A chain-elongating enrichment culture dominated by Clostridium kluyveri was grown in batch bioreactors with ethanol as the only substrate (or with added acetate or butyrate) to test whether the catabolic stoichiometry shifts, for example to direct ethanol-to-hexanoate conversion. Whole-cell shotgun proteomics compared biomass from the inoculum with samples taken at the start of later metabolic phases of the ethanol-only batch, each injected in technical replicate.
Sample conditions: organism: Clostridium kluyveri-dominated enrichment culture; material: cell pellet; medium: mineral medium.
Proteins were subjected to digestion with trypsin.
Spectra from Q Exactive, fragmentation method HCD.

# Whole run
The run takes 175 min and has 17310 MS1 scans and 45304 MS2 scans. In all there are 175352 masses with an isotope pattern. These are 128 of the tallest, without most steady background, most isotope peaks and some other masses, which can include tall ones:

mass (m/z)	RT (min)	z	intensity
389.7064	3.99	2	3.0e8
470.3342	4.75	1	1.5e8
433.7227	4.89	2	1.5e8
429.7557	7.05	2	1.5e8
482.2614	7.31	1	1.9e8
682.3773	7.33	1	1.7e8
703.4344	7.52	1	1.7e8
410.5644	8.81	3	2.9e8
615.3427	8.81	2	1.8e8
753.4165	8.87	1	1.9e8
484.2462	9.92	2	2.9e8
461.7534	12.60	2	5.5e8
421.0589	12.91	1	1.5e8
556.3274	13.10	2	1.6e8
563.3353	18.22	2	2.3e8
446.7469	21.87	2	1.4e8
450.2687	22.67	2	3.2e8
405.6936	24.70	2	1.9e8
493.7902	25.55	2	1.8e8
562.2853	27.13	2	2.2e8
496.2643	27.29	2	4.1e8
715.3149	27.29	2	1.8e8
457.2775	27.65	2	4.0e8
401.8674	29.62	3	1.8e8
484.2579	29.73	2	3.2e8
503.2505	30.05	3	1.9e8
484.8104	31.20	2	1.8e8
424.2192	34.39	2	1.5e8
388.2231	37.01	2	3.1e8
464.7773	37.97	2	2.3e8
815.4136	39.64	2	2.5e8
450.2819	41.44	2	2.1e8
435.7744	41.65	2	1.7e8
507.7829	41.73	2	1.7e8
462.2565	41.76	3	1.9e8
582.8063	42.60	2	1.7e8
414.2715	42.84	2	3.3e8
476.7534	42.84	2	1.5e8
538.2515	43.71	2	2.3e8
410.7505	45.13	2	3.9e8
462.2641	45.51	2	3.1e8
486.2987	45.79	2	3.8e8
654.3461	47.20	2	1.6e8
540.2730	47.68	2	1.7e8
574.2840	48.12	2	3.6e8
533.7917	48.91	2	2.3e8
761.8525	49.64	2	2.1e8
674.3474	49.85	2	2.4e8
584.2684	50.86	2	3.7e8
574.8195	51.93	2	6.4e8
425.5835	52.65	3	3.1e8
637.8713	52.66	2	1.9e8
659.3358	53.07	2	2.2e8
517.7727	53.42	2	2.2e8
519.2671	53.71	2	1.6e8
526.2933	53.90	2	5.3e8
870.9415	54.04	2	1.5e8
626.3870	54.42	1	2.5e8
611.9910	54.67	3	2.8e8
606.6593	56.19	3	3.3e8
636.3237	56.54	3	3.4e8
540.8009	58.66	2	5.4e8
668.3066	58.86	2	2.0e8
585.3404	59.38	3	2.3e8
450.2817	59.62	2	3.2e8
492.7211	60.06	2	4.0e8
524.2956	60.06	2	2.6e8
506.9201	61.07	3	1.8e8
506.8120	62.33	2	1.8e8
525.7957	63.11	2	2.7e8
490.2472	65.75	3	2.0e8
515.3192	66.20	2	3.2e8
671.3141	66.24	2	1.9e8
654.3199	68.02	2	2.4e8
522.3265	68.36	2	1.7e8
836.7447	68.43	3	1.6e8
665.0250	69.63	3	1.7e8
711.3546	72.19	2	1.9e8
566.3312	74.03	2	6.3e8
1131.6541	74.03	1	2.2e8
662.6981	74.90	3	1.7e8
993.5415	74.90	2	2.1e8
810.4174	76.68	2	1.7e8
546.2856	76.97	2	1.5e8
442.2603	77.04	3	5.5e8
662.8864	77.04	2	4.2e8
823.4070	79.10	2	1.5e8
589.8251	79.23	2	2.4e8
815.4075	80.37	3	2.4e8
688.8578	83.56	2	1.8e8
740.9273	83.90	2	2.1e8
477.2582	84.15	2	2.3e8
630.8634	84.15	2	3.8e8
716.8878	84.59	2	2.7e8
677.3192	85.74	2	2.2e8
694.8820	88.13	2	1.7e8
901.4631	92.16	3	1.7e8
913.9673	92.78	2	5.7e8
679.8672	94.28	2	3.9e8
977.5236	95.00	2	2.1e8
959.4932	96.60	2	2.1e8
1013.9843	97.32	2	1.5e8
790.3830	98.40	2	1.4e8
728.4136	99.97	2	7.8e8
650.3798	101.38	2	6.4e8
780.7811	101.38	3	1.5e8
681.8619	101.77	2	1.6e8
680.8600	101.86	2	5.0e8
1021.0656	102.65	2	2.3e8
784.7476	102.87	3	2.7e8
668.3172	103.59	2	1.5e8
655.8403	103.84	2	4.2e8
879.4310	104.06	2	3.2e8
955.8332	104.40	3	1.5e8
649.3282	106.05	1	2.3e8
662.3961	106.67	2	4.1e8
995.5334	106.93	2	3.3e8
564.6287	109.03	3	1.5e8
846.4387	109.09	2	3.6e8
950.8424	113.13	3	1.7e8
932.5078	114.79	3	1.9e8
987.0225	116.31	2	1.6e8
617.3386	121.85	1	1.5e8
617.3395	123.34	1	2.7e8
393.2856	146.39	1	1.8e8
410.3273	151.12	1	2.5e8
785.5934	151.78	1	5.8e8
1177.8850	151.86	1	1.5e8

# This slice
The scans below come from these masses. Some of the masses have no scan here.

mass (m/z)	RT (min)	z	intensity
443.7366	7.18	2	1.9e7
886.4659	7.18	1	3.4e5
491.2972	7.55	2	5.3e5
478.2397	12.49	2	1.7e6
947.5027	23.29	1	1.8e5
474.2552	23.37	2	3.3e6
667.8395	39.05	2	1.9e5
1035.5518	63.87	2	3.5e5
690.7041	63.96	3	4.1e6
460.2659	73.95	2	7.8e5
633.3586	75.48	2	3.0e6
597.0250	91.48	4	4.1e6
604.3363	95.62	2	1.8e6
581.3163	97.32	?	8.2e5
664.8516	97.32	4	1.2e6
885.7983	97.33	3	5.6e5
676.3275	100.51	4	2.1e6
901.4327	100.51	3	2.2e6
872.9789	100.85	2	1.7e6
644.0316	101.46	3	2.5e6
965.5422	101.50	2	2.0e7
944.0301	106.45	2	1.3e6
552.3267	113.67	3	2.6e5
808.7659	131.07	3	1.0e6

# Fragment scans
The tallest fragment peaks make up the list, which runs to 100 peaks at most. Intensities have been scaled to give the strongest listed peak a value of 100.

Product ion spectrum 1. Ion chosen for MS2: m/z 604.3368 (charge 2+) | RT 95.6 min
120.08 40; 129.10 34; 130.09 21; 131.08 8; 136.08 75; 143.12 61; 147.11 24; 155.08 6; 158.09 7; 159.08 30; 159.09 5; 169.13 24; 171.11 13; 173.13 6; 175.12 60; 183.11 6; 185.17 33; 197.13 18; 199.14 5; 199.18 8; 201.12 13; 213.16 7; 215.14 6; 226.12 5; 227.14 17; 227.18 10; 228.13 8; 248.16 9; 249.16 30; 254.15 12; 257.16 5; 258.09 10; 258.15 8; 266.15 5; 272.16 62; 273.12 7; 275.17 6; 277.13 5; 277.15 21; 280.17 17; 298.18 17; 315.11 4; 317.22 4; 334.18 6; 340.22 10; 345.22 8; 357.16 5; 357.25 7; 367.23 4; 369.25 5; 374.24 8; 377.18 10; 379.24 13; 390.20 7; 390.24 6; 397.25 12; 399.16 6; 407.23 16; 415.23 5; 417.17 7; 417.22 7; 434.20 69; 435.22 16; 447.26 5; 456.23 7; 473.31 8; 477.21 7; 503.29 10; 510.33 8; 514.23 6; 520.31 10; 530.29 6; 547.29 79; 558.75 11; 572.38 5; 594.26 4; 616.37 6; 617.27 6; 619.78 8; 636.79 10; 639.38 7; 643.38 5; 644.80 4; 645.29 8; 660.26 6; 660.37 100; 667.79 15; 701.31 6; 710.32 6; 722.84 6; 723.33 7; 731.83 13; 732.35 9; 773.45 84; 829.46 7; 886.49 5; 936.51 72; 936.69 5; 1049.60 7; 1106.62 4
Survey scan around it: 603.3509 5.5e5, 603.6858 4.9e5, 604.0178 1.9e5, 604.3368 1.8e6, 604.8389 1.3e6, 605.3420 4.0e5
Labelled peaks: {"y(1) +R": 175.12, "y(3) +SD": 377.18, "y(4) +G": 434.20, "y(5) +L": 547.29, "y(6) +L": 660.37, "y(7) +L": 773.45, "y(8) +Y": 936.51, "y(9) +L": 1049.60, "y(10) +G": 1106.62, "b(2) +TG": 159.08, "b(3) +L": 272.16, "y(1)-NH3": 158.09, "y(2)-NH3": 273.12, "y(4)-NH3": 417.17, "b(3)-H2O": 254.15, "b(4)-H2O": 417.22, "b(6)-H2O": 643.38, "a(2)": 131.08, "internal GL-CO": 143.12, "internal GL": 171.11, "internal LL-CO": 199.18, "internal LL": 227.18, "internal LY-CO": 249.16, "internal LGS": 258.15, "internal LY": 277.15, "internal GLY": 334.18, "internal GLYL": 447.26, "imm(Y)": 136.08}
Match: TGLYLLLGSDR
Assignment confidence: high, 99%

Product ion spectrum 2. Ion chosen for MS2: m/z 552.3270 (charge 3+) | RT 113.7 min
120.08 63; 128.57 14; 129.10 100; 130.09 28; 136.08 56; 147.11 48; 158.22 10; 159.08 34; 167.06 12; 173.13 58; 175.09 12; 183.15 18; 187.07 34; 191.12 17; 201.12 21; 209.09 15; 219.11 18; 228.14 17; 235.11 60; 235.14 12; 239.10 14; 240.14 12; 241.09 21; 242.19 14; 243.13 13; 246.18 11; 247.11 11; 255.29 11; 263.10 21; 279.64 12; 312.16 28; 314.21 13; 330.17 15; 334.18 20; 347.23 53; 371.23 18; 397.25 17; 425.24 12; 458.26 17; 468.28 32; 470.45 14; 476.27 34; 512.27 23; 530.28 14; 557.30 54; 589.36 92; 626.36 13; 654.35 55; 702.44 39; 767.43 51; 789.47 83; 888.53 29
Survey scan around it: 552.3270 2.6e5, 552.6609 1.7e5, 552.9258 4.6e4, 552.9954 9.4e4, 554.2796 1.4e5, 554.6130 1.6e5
Labelled peaks: {"y(1) +K": 147.11, "y(3) +SI": 347.23, "y(4) +E": 476.27, "y(5) +I": 589.36, "y(6) +I": 702.44, "y(7) +S": 789.47, "y(8) +V": 888.53, "b(2) +DA": 187.07, "b(5) +LKE": 557.30, "b(6) +P": 654.35, "b(7) +I": 767.43, "y(1)-H2O": 129.10, "y(1)-NH3": 130.09, "y(2)-H2O": 242.19, "y(4)-H2O": 458.26, "b(8)-NH3++": 425.24, "a(2)": 159.08, "internal SI-CO": 173.13, "internal SI": 201.12, "internal IE": 243.13, "internal SII": 314.21, "internal LKE": 371.23, "internal PIVS": 397.25, "internal LKEP": 468.28}
Match: DALKEPIVSIIESIK
Assignment confidence: high, 99%

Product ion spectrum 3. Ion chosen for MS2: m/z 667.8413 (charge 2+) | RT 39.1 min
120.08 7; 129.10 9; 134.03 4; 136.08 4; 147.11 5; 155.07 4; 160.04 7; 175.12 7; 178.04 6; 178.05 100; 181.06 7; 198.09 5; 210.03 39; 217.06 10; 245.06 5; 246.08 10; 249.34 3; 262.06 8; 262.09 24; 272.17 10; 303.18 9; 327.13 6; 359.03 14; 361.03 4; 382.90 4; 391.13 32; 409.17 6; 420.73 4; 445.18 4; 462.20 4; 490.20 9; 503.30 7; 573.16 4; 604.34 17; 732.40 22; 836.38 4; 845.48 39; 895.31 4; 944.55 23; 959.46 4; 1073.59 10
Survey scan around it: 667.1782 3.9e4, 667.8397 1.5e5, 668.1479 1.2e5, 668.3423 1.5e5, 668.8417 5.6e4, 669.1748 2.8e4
Labelled peaks: {"y(1) +R": 175.12, "y(3) +AG": 303.18, "y(5) +TV": 503.30, "y(6) +T": 604.34, "y(7) +Q": 732.40, "y(8) +I": 845.48, "y(9) +V": 944.55, "y(10) +E": 1073.59, "b(2) +M[Oxidation]N": 262.09, "b(3) +E": 391.13, "b(4) +V": 490.20, "b(2)-CH4SO": 198.09, "b(2)-NH3": 245.06, "b(3)-CH4SO": 327.13, "a(4)": 462.20}
Match: M[Oxidation]NEVIQTTVAGR
Assignment confidence: high, 99%

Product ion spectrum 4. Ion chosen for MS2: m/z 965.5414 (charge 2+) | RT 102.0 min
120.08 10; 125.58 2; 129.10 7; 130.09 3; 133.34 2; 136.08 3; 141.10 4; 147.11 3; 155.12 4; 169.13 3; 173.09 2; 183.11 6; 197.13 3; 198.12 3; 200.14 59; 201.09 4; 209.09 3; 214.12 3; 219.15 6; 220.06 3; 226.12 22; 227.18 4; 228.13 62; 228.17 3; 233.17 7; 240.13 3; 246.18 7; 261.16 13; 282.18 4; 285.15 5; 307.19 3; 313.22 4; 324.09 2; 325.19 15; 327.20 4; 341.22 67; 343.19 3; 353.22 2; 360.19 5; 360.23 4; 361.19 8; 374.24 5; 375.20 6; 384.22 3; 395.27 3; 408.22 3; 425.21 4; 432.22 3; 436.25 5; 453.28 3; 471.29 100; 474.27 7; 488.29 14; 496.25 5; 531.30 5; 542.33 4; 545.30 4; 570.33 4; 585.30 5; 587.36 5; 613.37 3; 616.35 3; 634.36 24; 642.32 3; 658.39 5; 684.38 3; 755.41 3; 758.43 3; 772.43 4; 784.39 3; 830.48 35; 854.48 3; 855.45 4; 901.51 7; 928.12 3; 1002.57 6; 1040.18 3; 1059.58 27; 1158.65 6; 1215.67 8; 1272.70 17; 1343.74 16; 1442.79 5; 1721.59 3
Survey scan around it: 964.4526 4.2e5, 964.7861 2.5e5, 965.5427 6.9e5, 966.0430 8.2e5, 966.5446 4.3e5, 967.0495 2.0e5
Labelled peaks: {"y(1) +K": 147.11, "y(2) +V": 246.18, "y(3) +Q": 374.24, "y(4) +P": 471.29, "y(5) +Y": 634.36, "y(7) +PV": 830.48, "y(8) +A": 901.51, "y(9) +T": 1002.57, "y(10) +G": 1059.58, "y(11) +V": 1158.65, "y(12) +G": 1215.67, "y(13) +G": 1272.70, "y(14) +A": 1343.74, "y(15) +V": 1442.79, "b(2) +NI": 228.13, "b(3) +I": 341.22, "b(4) +F": 488.29, "b(5) +V": 587.36, "b(6) +A": 658.39, "b(8) +GG": 772.43, "y(1)-H2O": 129.10, "y(1)-NH3": 130.09, "y(2)-H2O": 228.17, "y(4)-H2O": 453.28, "b(5)-NH3": 570.33, "b(8)-NH3": 755.41, "b(9)-NH3": 854.48, "a(2)": 200.14, "a(3)": 313.22, "internal PV-CO": 169.13, "internal TA": 173.09, "internal PV": 197.13, "internal PQ-CO": 198.12, "internal GGV": 214.12, "internal PQ": 226.12, "internal II": 227.18, "internal IF-CO": 233.17, "internal IF": 261.16, "internal VAGG": 285.15, "internal PQV": 325.19, "internal PVY": 360.19, "internal IFV": 360.23, "internal FVAG": 375.20, "internal PVYPQ": 585.30, "internal PVYPQV": 684.38, "imm(F)": 120.08, "imm(Y)": 136.08}
Match: NIIFVAGGVGTAPVYPQVK
Assignment confidence: high, 99%

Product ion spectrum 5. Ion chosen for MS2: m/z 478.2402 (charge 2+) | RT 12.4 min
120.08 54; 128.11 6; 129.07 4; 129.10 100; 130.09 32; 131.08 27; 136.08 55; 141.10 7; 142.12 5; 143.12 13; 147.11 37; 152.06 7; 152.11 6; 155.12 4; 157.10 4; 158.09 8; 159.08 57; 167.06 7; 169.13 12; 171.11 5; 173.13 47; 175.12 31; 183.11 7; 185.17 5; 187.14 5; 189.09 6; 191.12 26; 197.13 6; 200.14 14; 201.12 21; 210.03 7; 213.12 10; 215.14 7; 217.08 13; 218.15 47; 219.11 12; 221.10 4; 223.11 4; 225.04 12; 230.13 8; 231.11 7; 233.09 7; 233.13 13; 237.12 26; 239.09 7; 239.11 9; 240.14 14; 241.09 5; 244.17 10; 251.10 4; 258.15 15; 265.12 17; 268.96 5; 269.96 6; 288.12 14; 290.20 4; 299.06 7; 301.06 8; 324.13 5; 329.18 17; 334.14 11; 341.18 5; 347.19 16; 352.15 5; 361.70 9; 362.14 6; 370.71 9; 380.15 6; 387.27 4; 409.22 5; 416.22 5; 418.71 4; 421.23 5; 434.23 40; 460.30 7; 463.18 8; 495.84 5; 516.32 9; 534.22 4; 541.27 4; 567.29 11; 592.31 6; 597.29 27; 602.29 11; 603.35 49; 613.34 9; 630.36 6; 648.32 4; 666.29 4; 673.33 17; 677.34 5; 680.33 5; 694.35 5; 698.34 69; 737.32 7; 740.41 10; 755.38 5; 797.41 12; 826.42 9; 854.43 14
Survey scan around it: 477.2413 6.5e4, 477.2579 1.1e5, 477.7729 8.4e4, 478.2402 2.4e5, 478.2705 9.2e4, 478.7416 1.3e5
Labelled peaks: {"y(1) +K": 147.11, "y(2) +A": 218.15, "y(3) +E": 347.19, "y(4) +S": 434.23, "y(5) +Y": 597.29, "y(6) +T": 698.34, "y(7) +V": 797.41, "y(8) +G": 854.43, "b(2) +TG": 159.08, "b(3) +V": 258.15, "y(1)-H2O": 129.10, "y(1)-NH3": 130.09, "y(2)-H2O": 200.14, "y(2)-NH3": 201.12, "y(3)-H2O": 329.18, "y(4)-H2O": 416.22, "y(6)-H2O": 680.33, "y(8)-H2O++": 418.71, "b(3)-H2O": 240.14, "b(4)-H2O": 341.18, "a(2)": 131.08, "internal SEA": 288.12, "internal TYS-H2O": 334.14, "internal TYS": 352.15, "internal YSE-H2O": 362.14, "internal YSE": 380.15, "imm(Y)": 136.08}
Match: TGVTYSEAK
Assignment confidence: high, 99%

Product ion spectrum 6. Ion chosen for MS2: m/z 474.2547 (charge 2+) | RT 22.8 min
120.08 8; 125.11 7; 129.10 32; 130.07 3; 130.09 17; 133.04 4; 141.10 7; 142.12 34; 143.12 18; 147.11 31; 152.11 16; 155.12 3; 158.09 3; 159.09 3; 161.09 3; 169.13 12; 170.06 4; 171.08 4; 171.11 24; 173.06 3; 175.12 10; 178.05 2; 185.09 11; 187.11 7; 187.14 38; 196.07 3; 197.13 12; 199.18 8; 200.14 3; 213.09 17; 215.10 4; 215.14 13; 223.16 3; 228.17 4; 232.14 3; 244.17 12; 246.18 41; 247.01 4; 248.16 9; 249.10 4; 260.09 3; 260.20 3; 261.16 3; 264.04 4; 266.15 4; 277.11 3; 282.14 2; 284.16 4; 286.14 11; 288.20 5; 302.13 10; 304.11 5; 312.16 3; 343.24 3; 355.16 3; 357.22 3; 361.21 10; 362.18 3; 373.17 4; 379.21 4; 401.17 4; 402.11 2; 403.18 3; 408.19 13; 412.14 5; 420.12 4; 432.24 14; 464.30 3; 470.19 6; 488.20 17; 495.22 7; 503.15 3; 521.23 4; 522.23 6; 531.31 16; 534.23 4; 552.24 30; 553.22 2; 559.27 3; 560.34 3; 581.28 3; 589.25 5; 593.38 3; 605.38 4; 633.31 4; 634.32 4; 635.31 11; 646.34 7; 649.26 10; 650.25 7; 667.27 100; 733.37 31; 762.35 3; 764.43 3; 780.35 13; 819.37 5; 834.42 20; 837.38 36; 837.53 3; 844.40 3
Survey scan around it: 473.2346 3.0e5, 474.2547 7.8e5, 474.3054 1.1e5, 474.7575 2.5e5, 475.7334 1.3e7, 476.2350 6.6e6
Labelled peaks: {"y(1) +K": 147.11, "y(2) +V": 246.18, "y(3) +D": 361.21, "y(4) +A": 432.24, "y(5) +V": 531.31, "y(6) +D": 646.34, "y(7) +S": 733.37, "y(8) +T": 834.42, "b(2) +LT": 215.14, "y(1)-H2O": 129.10, "y(1)-NH3": 130.09, "y(2)-H2O": 228.17, "b(2)-H2O": 197.13, "b(3)-H2O": 284.16, "a(2)": 187.14, "internal DVA": 286.14, "internal SDV": 302.13, "internal TSD": 304.11, "internal SDVA": 373.17, "internal DVAD": 401.17, "internal TSDV": 403.18}
Match: LTSDVADVK
Assignment confidence: high, 99%

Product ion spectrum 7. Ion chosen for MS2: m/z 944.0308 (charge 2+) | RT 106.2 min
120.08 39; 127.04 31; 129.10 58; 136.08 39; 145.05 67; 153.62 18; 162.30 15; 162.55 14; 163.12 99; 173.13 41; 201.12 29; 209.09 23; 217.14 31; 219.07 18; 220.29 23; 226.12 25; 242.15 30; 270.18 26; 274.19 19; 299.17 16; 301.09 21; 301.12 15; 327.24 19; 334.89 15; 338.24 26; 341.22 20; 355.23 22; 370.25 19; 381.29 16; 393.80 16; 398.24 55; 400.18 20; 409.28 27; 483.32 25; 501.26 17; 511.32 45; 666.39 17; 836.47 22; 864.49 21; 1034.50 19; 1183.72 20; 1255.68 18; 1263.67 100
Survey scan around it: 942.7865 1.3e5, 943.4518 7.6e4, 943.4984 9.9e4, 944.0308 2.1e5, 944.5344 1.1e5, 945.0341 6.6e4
Labelled peaks: {"y(6)": 666.39, "y(8) +PT": 864.49, "y(12)": 1263.67, "b(3) +GVI": 270.18, "b(4) +A": 341.22, "b(5) +G": 398.24, "b(6) +L": 511.32, "a(2)": 129.10, "a(5)": 370.25, "internal IAG": 242.15, "internal IAGL": 355.23, "imm(F)": 120.08}
Match: GVIAGLIPSTNPTSTAIFK
Assignment confidence: fairly high, 90%

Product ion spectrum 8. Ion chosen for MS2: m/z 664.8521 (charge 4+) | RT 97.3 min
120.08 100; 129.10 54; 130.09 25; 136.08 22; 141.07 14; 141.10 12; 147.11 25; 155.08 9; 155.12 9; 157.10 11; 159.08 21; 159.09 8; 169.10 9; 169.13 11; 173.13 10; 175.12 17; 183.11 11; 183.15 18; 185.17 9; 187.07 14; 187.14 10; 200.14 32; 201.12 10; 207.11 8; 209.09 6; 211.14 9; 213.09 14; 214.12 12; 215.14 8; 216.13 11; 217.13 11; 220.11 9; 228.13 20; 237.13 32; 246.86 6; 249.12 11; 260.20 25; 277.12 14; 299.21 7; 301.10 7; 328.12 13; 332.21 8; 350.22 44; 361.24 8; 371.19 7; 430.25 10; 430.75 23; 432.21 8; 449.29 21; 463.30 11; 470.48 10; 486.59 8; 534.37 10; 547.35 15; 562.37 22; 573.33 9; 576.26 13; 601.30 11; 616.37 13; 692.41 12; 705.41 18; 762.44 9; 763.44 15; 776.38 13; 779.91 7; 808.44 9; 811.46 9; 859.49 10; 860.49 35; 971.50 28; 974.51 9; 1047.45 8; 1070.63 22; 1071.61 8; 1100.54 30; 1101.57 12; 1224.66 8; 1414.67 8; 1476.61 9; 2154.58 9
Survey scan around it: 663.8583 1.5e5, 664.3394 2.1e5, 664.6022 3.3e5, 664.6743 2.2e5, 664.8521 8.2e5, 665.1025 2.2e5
Labelled peaks: {"y(1) +K": 147.11, "y(2) +L": 260.20, "y(3) +T": 361.24, "y(5) +SV": 547.35, "y(7) +SA": 705.41, "y(8) +G": 762.44, "y(9) +P": 859.49, "y(9)++": 430.25, "b(2) +VH": 237.13, "b(3) +L": 350.22, "b(4) +V": 449.29, "b(5) +L": 562.37, "y(1)-H2O": 129.10, "y(1)-NH3": 130.09, "b(3)-H2O": 332.21, "b(10)-H2O": 1101.57, "a(5)": 534.37, "internal PDD": 328.12, "internal HLVL": 463.30, "imm(F)": 120.08, "y(9)++ isotope": 430.75, "y(8) isotope": 763.44}
Match: VHLVLPDDTEFVKDTSPGSASVTLK selected as M+1
Assignment confidence: fairly high, 90%

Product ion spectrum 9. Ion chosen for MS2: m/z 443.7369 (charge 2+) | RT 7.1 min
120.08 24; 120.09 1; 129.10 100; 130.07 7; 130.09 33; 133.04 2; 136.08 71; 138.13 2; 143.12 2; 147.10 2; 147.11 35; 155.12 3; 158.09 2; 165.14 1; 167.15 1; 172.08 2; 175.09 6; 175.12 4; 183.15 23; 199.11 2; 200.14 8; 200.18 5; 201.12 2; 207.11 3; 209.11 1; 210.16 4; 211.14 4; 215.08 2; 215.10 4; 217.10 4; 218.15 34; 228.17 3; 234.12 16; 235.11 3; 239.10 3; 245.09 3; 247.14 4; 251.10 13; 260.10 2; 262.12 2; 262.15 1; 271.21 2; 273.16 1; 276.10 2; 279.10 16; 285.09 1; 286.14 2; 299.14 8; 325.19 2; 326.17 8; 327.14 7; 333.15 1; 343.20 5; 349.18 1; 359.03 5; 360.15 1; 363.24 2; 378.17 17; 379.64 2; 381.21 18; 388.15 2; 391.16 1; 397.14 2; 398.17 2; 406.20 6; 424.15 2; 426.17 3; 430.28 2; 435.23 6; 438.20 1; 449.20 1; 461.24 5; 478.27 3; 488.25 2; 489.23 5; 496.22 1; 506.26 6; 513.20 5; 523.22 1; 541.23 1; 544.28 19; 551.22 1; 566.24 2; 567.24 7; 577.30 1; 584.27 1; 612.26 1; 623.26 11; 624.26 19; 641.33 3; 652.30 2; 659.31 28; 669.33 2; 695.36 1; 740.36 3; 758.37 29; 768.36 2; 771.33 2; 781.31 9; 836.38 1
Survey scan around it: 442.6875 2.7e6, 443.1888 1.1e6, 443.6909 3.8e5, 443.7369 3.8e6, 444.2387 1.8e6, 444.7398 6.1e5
Labelled peaks: {"y(1) +K": 147.11, "y(2) +A": 218.15, "y(3) +Y": 381.21, "y(4) +Y": 544.28, "y(5) +D": 659.31, "y(6) +V": 758.37, "b(2) +KV": 228.17, "b(3) +D": 343.20, "b(4) +Y": 506.26, "b(5) +Y": 669.33, "b(6) +A": 740.36, "y(1)-H2O": 129.10, "y(1)-NH3": 130.09, "y(2)-H2O": 200.14, "y(2)-NH3": 201.12, "b(2)-H2O": 210.16, "b(2)-NH3": 211.14, "b(3)-H2O": 325.19, "b(3)-NH3": 326.17, "b(4)-H2O": 488.25, "b(4)-NH3": 489.23, "b(5)-NH3": 652.30, "a(2)": 200.18, "a(4)": 478.27, "a(5)": 641.33, "parent-NH3++": 435.23, "internal YA-CO": 207.11, "internal VD": 215.10, "internal YA": 235.11, "internal DY-CO": 251.10, "internal DY": 279.10, "internal YY-CO": 299.14, "internal YY": 327.14, "internal VDY": 378.17, "internal YYA": 398.17, "internal DYYA": 513.20, "internal VDYY": 541.23, "imm(Y)": 136.08}
Match: KVDYYAK
Assignment confidence: high, 99%

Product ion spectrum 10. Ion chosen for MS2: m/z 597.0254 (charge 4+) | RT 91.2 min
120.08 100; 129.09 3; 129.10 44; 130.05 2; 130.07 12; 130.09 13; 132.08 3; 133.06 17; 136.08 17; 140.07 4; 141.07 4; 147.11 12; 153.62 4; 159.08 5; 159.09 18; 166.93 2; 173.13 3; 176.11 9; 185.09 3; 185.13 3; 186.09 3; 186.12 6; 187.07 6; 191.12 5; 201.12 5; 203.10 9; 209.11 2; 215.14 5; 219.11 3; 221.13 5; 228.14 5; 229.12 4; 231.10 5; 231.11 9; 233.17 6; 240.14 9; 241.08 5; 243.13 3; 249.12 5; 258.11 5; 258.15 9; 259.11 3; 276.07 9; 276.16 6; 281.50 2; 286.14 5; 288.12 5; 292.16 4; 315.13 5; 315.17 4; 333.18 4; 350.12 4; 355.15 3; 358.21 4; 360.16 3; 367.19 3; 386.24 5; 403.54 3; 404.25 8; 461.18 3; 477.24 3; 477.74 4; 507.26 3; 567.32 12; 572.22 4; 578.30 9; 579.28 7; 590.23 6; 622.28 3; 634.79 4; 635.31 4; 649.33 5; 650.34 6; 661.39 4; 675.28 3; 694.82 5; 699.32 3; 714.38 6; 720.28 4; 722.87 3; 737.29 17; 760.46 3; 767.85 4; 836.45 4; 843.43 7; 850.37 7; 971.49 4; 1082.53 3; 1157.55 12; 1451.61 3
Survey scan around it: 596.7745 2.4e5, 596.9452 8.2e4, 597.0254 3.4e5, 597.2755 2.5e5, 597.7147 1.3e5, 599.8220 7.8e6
Labelled peaks: {"y(1) +K": 147.11, "y(2) +E": 276.16, "y(3) +K": 404.25, "y(4) +Y": 567.32, "y(5) +F": 714.38, "y(6) +E": 843.43, "y(7) +Q": 971.49, "y(9) +GE": 1157.55, "y(9)++": 579.28, "y(12)++ +FTE": 767.85, "b(2) +DC[Carbamidomethyl]": 276.07, "b(4) +GK": 461.18, "b(4)++": 231.10, "b(5) +E": 590.23, "b(6) +F": 737.29, "b(7) +I": 850.37, "y(1)-H2O": 129.10, "y(1)-NH3": 130.09, "y(2)-H2O": 258.15, "y(2)-NH3++": 130.07, "y(3)-H2O": 386.24, "y(7)-H2O++": 477.24, "y(7)-NH3++": 477.74, "y(8)-H2O": 1082.53, "y(10)-H2O++": 634.79, "b(5)-H2O": 572.22, "internal EG-CO": 159.08, "internal GK": 186.12, "internal EG": 187.07, "internal FT-CO": 221.13, "internal FT-H2O": 231.11, "internal FT": 249.12, "internal EQ": 258.11, "internal TEG": 288.12, "internal YK": 292.16, "internal GEQ": 315.13, "internal GKE": 315.17, "imm(F)": 120.08, "imm(Y)": 136.08}
Match: DC[Carbamidomethyl]GKEFIFTEGEQEFYKEK selected as M+1
Assignment confidence: high, 99%

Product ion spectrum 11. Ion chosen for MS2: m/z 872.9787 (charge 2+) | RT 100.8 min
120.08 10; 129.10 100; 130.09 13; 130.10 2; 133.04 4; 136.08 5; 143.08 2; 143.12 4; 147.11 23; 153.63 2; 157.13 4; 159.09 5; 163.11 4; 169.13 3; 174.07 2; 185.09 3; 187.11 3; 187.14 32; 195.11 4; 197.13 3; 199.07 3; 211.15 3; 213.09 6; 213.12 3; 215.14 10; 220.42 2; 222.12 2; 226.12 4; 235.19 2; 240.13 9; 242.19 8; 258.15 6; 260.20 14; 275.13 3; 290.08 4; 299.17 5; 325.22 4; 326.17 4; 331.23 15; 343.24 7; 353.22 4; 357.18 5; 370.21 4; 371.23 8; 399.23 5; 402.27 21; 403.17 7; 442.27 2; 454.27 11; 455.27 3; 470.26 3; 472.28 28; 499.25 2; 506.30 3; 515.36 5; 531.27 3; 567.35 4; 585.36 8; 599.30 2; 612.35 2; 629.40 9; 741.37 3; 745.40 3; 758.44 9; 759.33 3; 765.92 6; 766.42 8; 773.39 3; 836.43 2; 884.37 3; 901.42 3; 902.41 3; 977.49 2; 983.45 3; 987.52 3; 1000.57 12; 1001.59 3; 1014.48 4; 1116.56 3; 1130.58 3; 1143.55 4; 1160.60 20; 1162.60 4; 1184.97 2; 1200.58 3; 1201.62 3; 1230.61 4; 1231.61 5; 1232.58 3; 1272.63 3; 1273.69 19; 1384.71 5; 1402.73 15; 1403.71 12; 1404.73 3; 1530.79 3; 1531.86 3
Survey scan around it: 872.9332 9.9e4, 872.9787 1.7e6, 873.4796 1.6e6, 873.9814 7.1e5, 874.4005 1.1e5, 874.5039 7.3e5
Labelled peaks: {"y(1) +K": 147.11, "y(2) +I": 260.20, "y(3) +A": 331.23, "y(4) +A": 402.27, "y(5) +I": 515.36, "y(6) +N": 629.40, "y(7) +E": 758.44, "y(9) +EI": 1000.57, "y(10) +C[Carbamidomethyl]": 1160.60, "y(11) +L": 1273.69, "y(12) +E": 1402.73, "y(13)++ +K": 765.92, "b(2) +TL": 215.14, "b(3) +K": 343.24, "b(4) +E": 472.28, "b(5) +L": 585.36, "b(6) +C[Carbamidomethyl]": 745.40, "b(8) +EI": 987.52, "b(9) +E": 1116.56, "b(10) +N": 1230.61, "y(1)-H2O": 129.10, "y(1)-NH3": 130.09, "y(2)-H2O": 242.19, "y(12)-H2O": 1384.71, "b(2)-H2O": 197.13, "b(3)-H2O": 325.22, "b(4)-H2O": 454.27, "b(5)-H2O": 567.35, "a(2)": 187.14, "internal AA": 143.08, "internal KE-H2O": 240.13, "internal KE": 258.15, "internal C[Carbamidomethyl]E": 290.08, "internal NIA": 299.17, "internal LKE-H2O": 353.22, "internal IEN": 357.18, "internal LKE": 371.23, "internal ELC[Carbamidomethyl]": 403.17, "internal IENI": 470.26, "imm(C(cam))": 133.04, "y(13)++ isotope": 766.42, "b(10) isotope": 1231.61}
Match: TLKELC[Carbamidomethyl]EIENIAAIK
Assignment confidence: high, 99%

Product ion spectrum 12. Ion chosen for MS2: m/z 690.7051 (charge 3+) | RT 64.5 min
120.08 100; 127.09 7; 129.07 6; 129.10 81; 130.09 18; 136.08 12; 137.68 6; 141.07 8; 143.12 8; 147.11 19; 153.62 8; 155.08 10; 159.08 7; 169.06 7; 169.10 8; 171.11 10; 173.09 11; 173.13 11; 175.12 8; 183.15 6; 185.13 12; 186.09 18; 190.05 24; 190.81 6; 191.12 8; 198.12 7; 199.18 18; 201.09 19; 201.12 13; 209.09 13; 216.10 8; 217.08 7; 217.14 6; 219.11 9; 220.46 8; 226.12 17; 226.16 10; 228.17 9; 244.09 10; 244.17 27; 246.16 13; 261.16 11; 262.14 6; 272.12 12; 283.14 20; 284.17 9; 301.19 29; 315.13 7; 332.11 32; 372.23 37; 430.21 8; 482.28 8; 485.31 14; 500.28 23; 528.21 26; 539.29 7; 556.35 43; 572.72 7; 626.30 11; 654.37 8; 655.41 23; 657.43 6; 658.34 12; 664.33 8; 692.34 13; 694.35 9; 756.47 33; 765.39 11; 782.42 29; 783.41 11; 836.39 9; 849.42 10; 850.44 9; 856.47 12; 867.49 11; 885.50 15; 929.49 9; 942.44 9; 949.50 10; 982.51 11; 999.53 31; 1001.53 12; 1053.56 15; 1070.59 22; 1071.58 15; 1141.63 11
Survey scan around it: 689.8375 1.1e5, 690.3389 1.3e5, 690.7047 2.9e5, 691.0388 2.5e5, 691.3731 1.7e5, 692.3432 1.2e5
Labelled peaks: {"y(1) +K": 147.11, "y(2) +P": 244.17, "y(3) +G": 301.19, "y(5) +IA": 485.31, "y(6) +A": 556.35, "y(7) +V": 655.41, "y(8) +T": 756.47, "y(9) +E": 885.50, "y(10) +N": 999.53, "y(11) +A": 1070.59, "y(12) +A": 1141.63, "b(4)": 372.23, "b(5) +Q": 500.28, "b(7) +PG": 654.37, "b(8) +Q": 782.42, "b(9) +F": 929.49, "b(11) +AA": 1071.58, "y(1)-H2O": 129.10, "y(1)-NH3": 130.09, "y(2)-H2O": 226.16, "y(9)-H2O": 867.49, "b(3)-H2O": 226.12, "b(5)-H2O": 482.28, "b(8)-NH3": 765.39, "b(10)-H2O": 982.51, "b(11)-H2O": 1053.56, "internal PG-CO": 127.09, "internal AG": 129.07, "internal VA-CO": 143.12, "internal PG": 155.08, "internal VA": 171.11, "internal TV-CO": 173.13, "internal AI": 185.13, "internal GQ": 186.09, "internal FA-CO": 191.12, "internal TV": 201.12, "internal NE-CO": 216.10, "internal FA": 219.11, "internal VK": 228.17, "internal NE": 244.09, "internal QPG": 283.14, "internal ANE": 315.13, "internal PGQF": 430.21, "imm(F)": 120.08}
Match: GSVKQPGQFAANETVAIAGPK
Assignment confidence: high, 99%

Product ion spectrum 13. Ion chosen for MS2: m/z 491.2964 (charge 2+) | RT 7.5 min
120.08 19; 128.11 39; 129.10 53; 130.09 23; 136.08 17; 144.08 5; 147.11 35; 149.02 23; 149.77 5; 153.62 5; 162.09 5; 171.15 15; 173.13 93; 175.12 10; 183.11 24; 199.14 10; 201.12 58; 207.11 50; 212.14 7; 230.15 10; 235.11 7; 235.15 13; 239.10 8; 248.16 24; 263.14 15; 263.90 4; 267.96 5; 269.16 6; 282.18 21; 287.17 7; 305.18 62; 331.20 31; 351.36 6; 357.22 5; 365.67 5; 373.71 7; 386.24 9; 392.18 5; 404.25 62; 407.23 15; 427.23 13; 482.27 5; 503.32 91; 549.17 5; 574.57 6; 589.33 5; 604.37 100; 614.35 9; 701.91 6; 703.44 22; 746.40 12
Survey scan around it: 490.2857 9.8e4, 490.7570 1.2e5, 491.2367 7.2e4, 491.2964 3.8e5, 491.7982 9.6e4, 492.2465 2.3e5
Labelled peaks: nothing assigned
Match: no confident match

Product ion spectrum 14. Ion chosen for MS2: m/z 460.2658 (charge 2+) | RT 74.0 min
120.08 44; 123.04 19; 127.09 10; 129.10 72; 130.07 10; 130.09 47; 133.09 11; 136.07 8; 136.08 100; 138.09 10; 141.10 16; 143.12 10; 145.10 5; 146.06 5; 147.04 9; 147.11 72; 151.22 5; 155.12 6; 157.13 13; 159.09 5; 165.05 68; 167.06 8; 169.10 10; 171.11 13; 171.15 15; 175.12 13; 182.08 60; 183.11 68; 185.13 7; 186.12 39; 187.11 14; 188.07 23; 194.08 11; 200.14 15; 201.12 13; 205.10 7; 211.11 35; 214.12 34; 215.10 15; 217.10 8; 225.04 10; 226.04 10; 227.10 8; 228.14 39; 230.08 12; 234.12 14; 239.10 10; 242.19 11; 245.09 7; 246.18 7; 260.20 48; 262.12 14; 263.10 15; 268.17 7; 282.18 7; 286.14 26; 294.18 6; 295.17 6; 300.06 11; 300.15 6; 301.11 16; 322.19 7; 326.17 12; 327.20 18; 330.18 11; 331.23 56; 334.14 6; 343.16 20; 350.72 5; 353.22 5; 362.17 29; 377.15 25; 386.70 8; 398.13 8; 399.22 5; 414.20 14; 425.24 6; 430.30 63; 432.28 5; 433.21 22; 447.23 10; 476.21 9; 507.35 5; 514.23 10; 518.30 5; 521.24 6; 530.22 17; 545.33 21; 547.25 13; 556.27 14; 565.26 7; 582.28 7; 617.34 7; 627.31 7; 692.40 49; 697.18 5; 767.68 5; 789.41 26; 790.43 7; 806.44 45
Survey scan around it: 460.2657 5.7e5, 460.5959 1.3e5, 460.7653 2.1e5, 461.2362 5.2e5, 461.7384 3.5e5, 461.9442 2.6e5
Labelled peaks: {"y(1) +K": 147.11, "y(2) +L": 260.20, "y(3) +A": 331.23, "y(4) +V": 430.30, "y(5) +D": 545.33, "y(6) +F": 692.40, "y(7) +N": 806.44, "b(2) +LN": 228.14, "y(1)-H2O": 129.10, "y(1)-NH3": 130.09, "y(2)-H2O": 242.19, "y(7)-NH3": 789.41, "b(2)-NH3": 211.11, "a(2)": 200.14, "internal DVA": 286.14, "internal FDV": 362.17, "internal NFD": 377.15, "internal DVAL": 399.22, "internal FDVA": 433.21, "internal NFDV": 476.21, "imm(F)": 120.08}
Match: LNFDVALK
Assignment confidence: high, 99%

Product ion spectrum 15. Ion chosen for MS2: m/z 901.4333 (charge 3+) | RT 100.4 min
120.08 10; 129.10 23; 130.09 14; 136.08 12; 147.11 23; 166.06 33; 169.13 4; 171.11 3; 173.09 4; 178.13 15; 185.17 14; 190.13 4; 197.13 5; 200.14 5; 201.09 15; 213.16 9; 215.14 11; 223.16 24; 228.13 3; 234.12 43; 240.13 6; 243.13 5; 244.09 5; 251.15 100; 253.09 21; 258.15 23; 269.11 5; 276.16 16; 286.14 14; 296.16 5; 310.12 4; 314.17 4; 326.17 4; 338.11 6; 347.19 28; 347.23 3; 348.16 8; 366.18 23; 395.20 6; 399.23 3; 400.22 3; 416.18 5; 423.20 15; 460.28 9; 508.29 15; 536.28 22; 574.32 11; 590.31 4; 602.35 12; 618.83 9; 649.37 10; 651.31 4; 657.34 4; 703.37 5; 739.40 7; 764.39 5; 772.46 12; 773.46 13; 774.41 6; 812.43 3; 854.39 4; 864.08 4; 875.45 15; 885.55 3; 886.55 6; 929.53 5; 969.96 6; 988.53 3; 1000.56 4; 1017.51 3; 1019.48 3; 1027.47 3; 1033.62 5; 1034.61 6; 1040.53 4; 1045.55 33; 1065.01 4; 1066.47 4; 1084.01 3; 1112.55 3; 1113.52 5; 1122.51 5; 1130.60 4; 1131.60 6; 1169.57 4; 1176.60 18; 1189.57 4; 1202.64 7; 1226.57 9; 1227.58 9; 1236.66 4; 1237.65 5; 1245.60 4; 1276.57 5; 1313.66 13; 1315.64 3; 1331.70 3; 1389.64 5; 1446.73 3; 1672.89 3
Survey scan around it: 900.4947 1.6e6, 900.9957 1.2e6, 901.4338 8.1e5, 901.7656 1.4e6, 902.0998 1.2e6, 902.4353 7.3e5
Labelled peaks: {"y(1) +K": 147.11, "y(2) +E": 276.16, "y(3) +A": 347.19, "y(4) +I": 460.28, "y(5) +N": 574.32, "y(6) +E": 703.37, "y(7) +A": 774.41, "y(8) +T": 875.45, "y(9) +I": 988.53, "y(10) +G": 1045.55, "y(11) +M": 1176.60, "y(12) +H": 1313.66, "y(12)++": 657.34, "y(17)++": 969.96, "y(18)++ +D": 1027.47, "y(19)++ +I": 1084.01, "b(2) +LH": 251.15, "b(3) +D": 366.18, "b(4) +G": 423.20, "b(5) +L": 536.28, "b(6) +I": 649.37, "b(7) +D": 764.39, "b(10) +SFN": 1112.55, "b(11) +N": 1226.57, "b(12) +Y": 1389.64, "b(19)++": 1065.01, "y(1)-H2O": 129.10, "y(1)-NH3": 130.09, "y(2)-H2O": 258.15, "b(3)-H2O": 348.16, "b(20)-NH3++": 1113.52, "b(21)-H2O++": 1169.57, "a(2)": 223.16, "a(4)": 395.20, "a(5)": 508.29, "internal GL": 171.11, "internal TA": 173.09, "internal IT-H2O": 197.13, "internal NI-CO": 200.14, "internal AE": 201.09, "internal IT": 215.14, "internal NI": 228.13, "internal EN": 244.09, "internal HD": 253.09, "internal HM": 269.11, "internal DGL": 286.14, "internal IAE-H2O": 296.16, "internal HDG": 310.12, "internal IAE": 314.17, "internal DGLI": 399.23, "internal TAEN": 416.18, "imm(F)": 120.08, "imm(Y)": 136.08, "b(11) isotope": 1227.58}
Match: LHDGLIDSFNNYHMGITAENIAEK
Assignment confidence: high, 99%

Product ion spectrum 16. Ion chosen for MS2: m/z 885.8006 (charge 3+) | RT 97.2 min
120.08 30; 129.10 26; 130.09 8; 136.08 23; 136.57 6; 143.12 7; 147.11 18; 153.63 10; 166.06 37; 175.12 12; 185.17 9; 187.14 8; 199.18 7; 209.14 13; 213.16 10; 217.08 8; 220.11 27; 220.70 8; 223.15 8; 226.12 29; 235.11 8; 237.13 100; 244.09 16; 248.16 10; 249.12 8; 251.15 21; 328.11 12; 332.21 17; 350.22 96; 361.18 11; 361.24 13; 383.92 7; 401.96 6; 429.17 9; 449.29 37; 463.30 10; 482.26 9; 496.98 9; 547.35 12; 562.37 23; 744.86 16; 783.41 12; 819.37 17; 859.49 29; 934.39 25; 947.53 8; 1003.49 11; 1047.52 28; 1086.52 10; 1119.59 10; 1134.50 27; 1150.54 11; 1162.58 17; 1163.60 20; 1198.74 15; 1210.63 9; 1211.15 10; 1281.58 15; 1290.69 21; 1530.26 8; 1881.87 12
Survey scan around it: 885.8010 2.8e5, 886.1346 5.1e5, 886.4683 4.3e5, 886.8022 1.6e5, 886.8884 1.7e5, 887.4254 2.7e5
Labelled peaks: {"y(1) +K": 147.11, "y(3) +TL": 361.24, "y(5) +SV": 547.35, "y(9)": 859.49, "y(12) +DTS": 1162.58, "y(13) +K": 1290.69, "y(20)++": 1047.52, "b(2) +VH": 237.13, "b(3) +L": 350.22, "b(4) +V": 449.29, "b(5) +L": 562.37, "b(10)": 1119.59, "y(1)-H2O": 129.10, "y(1)-NH3": 130.09, "b(3)-H2O": 332.21, "a(2)": 209.14, "internal LV-CO": 185.17, "internal LV": 213.16, "internal DT": 217.08, "internal HL-CO": 223.15, "internal HL": 251.15, "internal PDD": 328.11, "internal HLVL": 463.30, "imm(F)": 120.08}
Match: VHLVLPDDTEFVKDTSPGSASVTLK
Assignment confidence: fairly high, 90%

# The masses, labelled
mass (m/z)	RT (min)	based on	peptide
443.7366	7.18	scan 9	KVDYYAK
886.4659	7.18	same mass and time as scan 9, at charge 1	KVDYYAK
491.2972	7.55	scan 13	no label
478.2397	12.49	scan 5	TGVTYSEAK
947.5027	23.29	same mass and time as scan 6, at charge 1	LTSDVADVK
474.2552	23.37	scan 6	LTSDVADVK
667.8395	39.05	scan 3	M[Oxidation]NEVIQTTVAGR
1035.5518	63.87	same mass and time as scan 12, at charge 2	GSVKQPGQFAANETVAIAGPK
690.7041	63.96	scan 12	GSVKQPGQFAANETVAIAGPK
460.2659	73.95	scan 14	LNFDVALK
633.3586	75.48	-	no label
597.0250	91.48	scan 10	DC[Carbamidomethyl]GKEFIFTEGEQEFYKEK selected as M+1
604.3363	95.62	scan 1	TGLYLLLGSDR
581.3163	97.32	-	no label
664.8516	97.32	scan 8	VHLVLPDDTEFVKDTSPGSASVTLK selected as M+1
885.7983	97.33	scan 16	VHLVLPDDTEFVKDTSPGSASVTLK
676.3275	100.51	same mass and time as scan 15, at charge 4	LHDGLIDSFNNYHMGITAENIAEK
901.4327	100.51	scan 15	LHDGLIDSFNNYHMGITAENIAEK
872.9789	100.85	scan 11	TLKELC[Carbamidomethyl]EIENIAAIK
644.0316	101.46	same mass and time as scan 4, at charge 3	NIIFVAGGVGTAPVYPQVK
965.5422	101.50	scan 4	NIIFVAGGVGTAPVYPQVK
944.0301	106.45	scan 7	GVIAGLIPSTNPTSTAIFK
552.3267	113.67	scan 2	DALKEPIVSIIESIK
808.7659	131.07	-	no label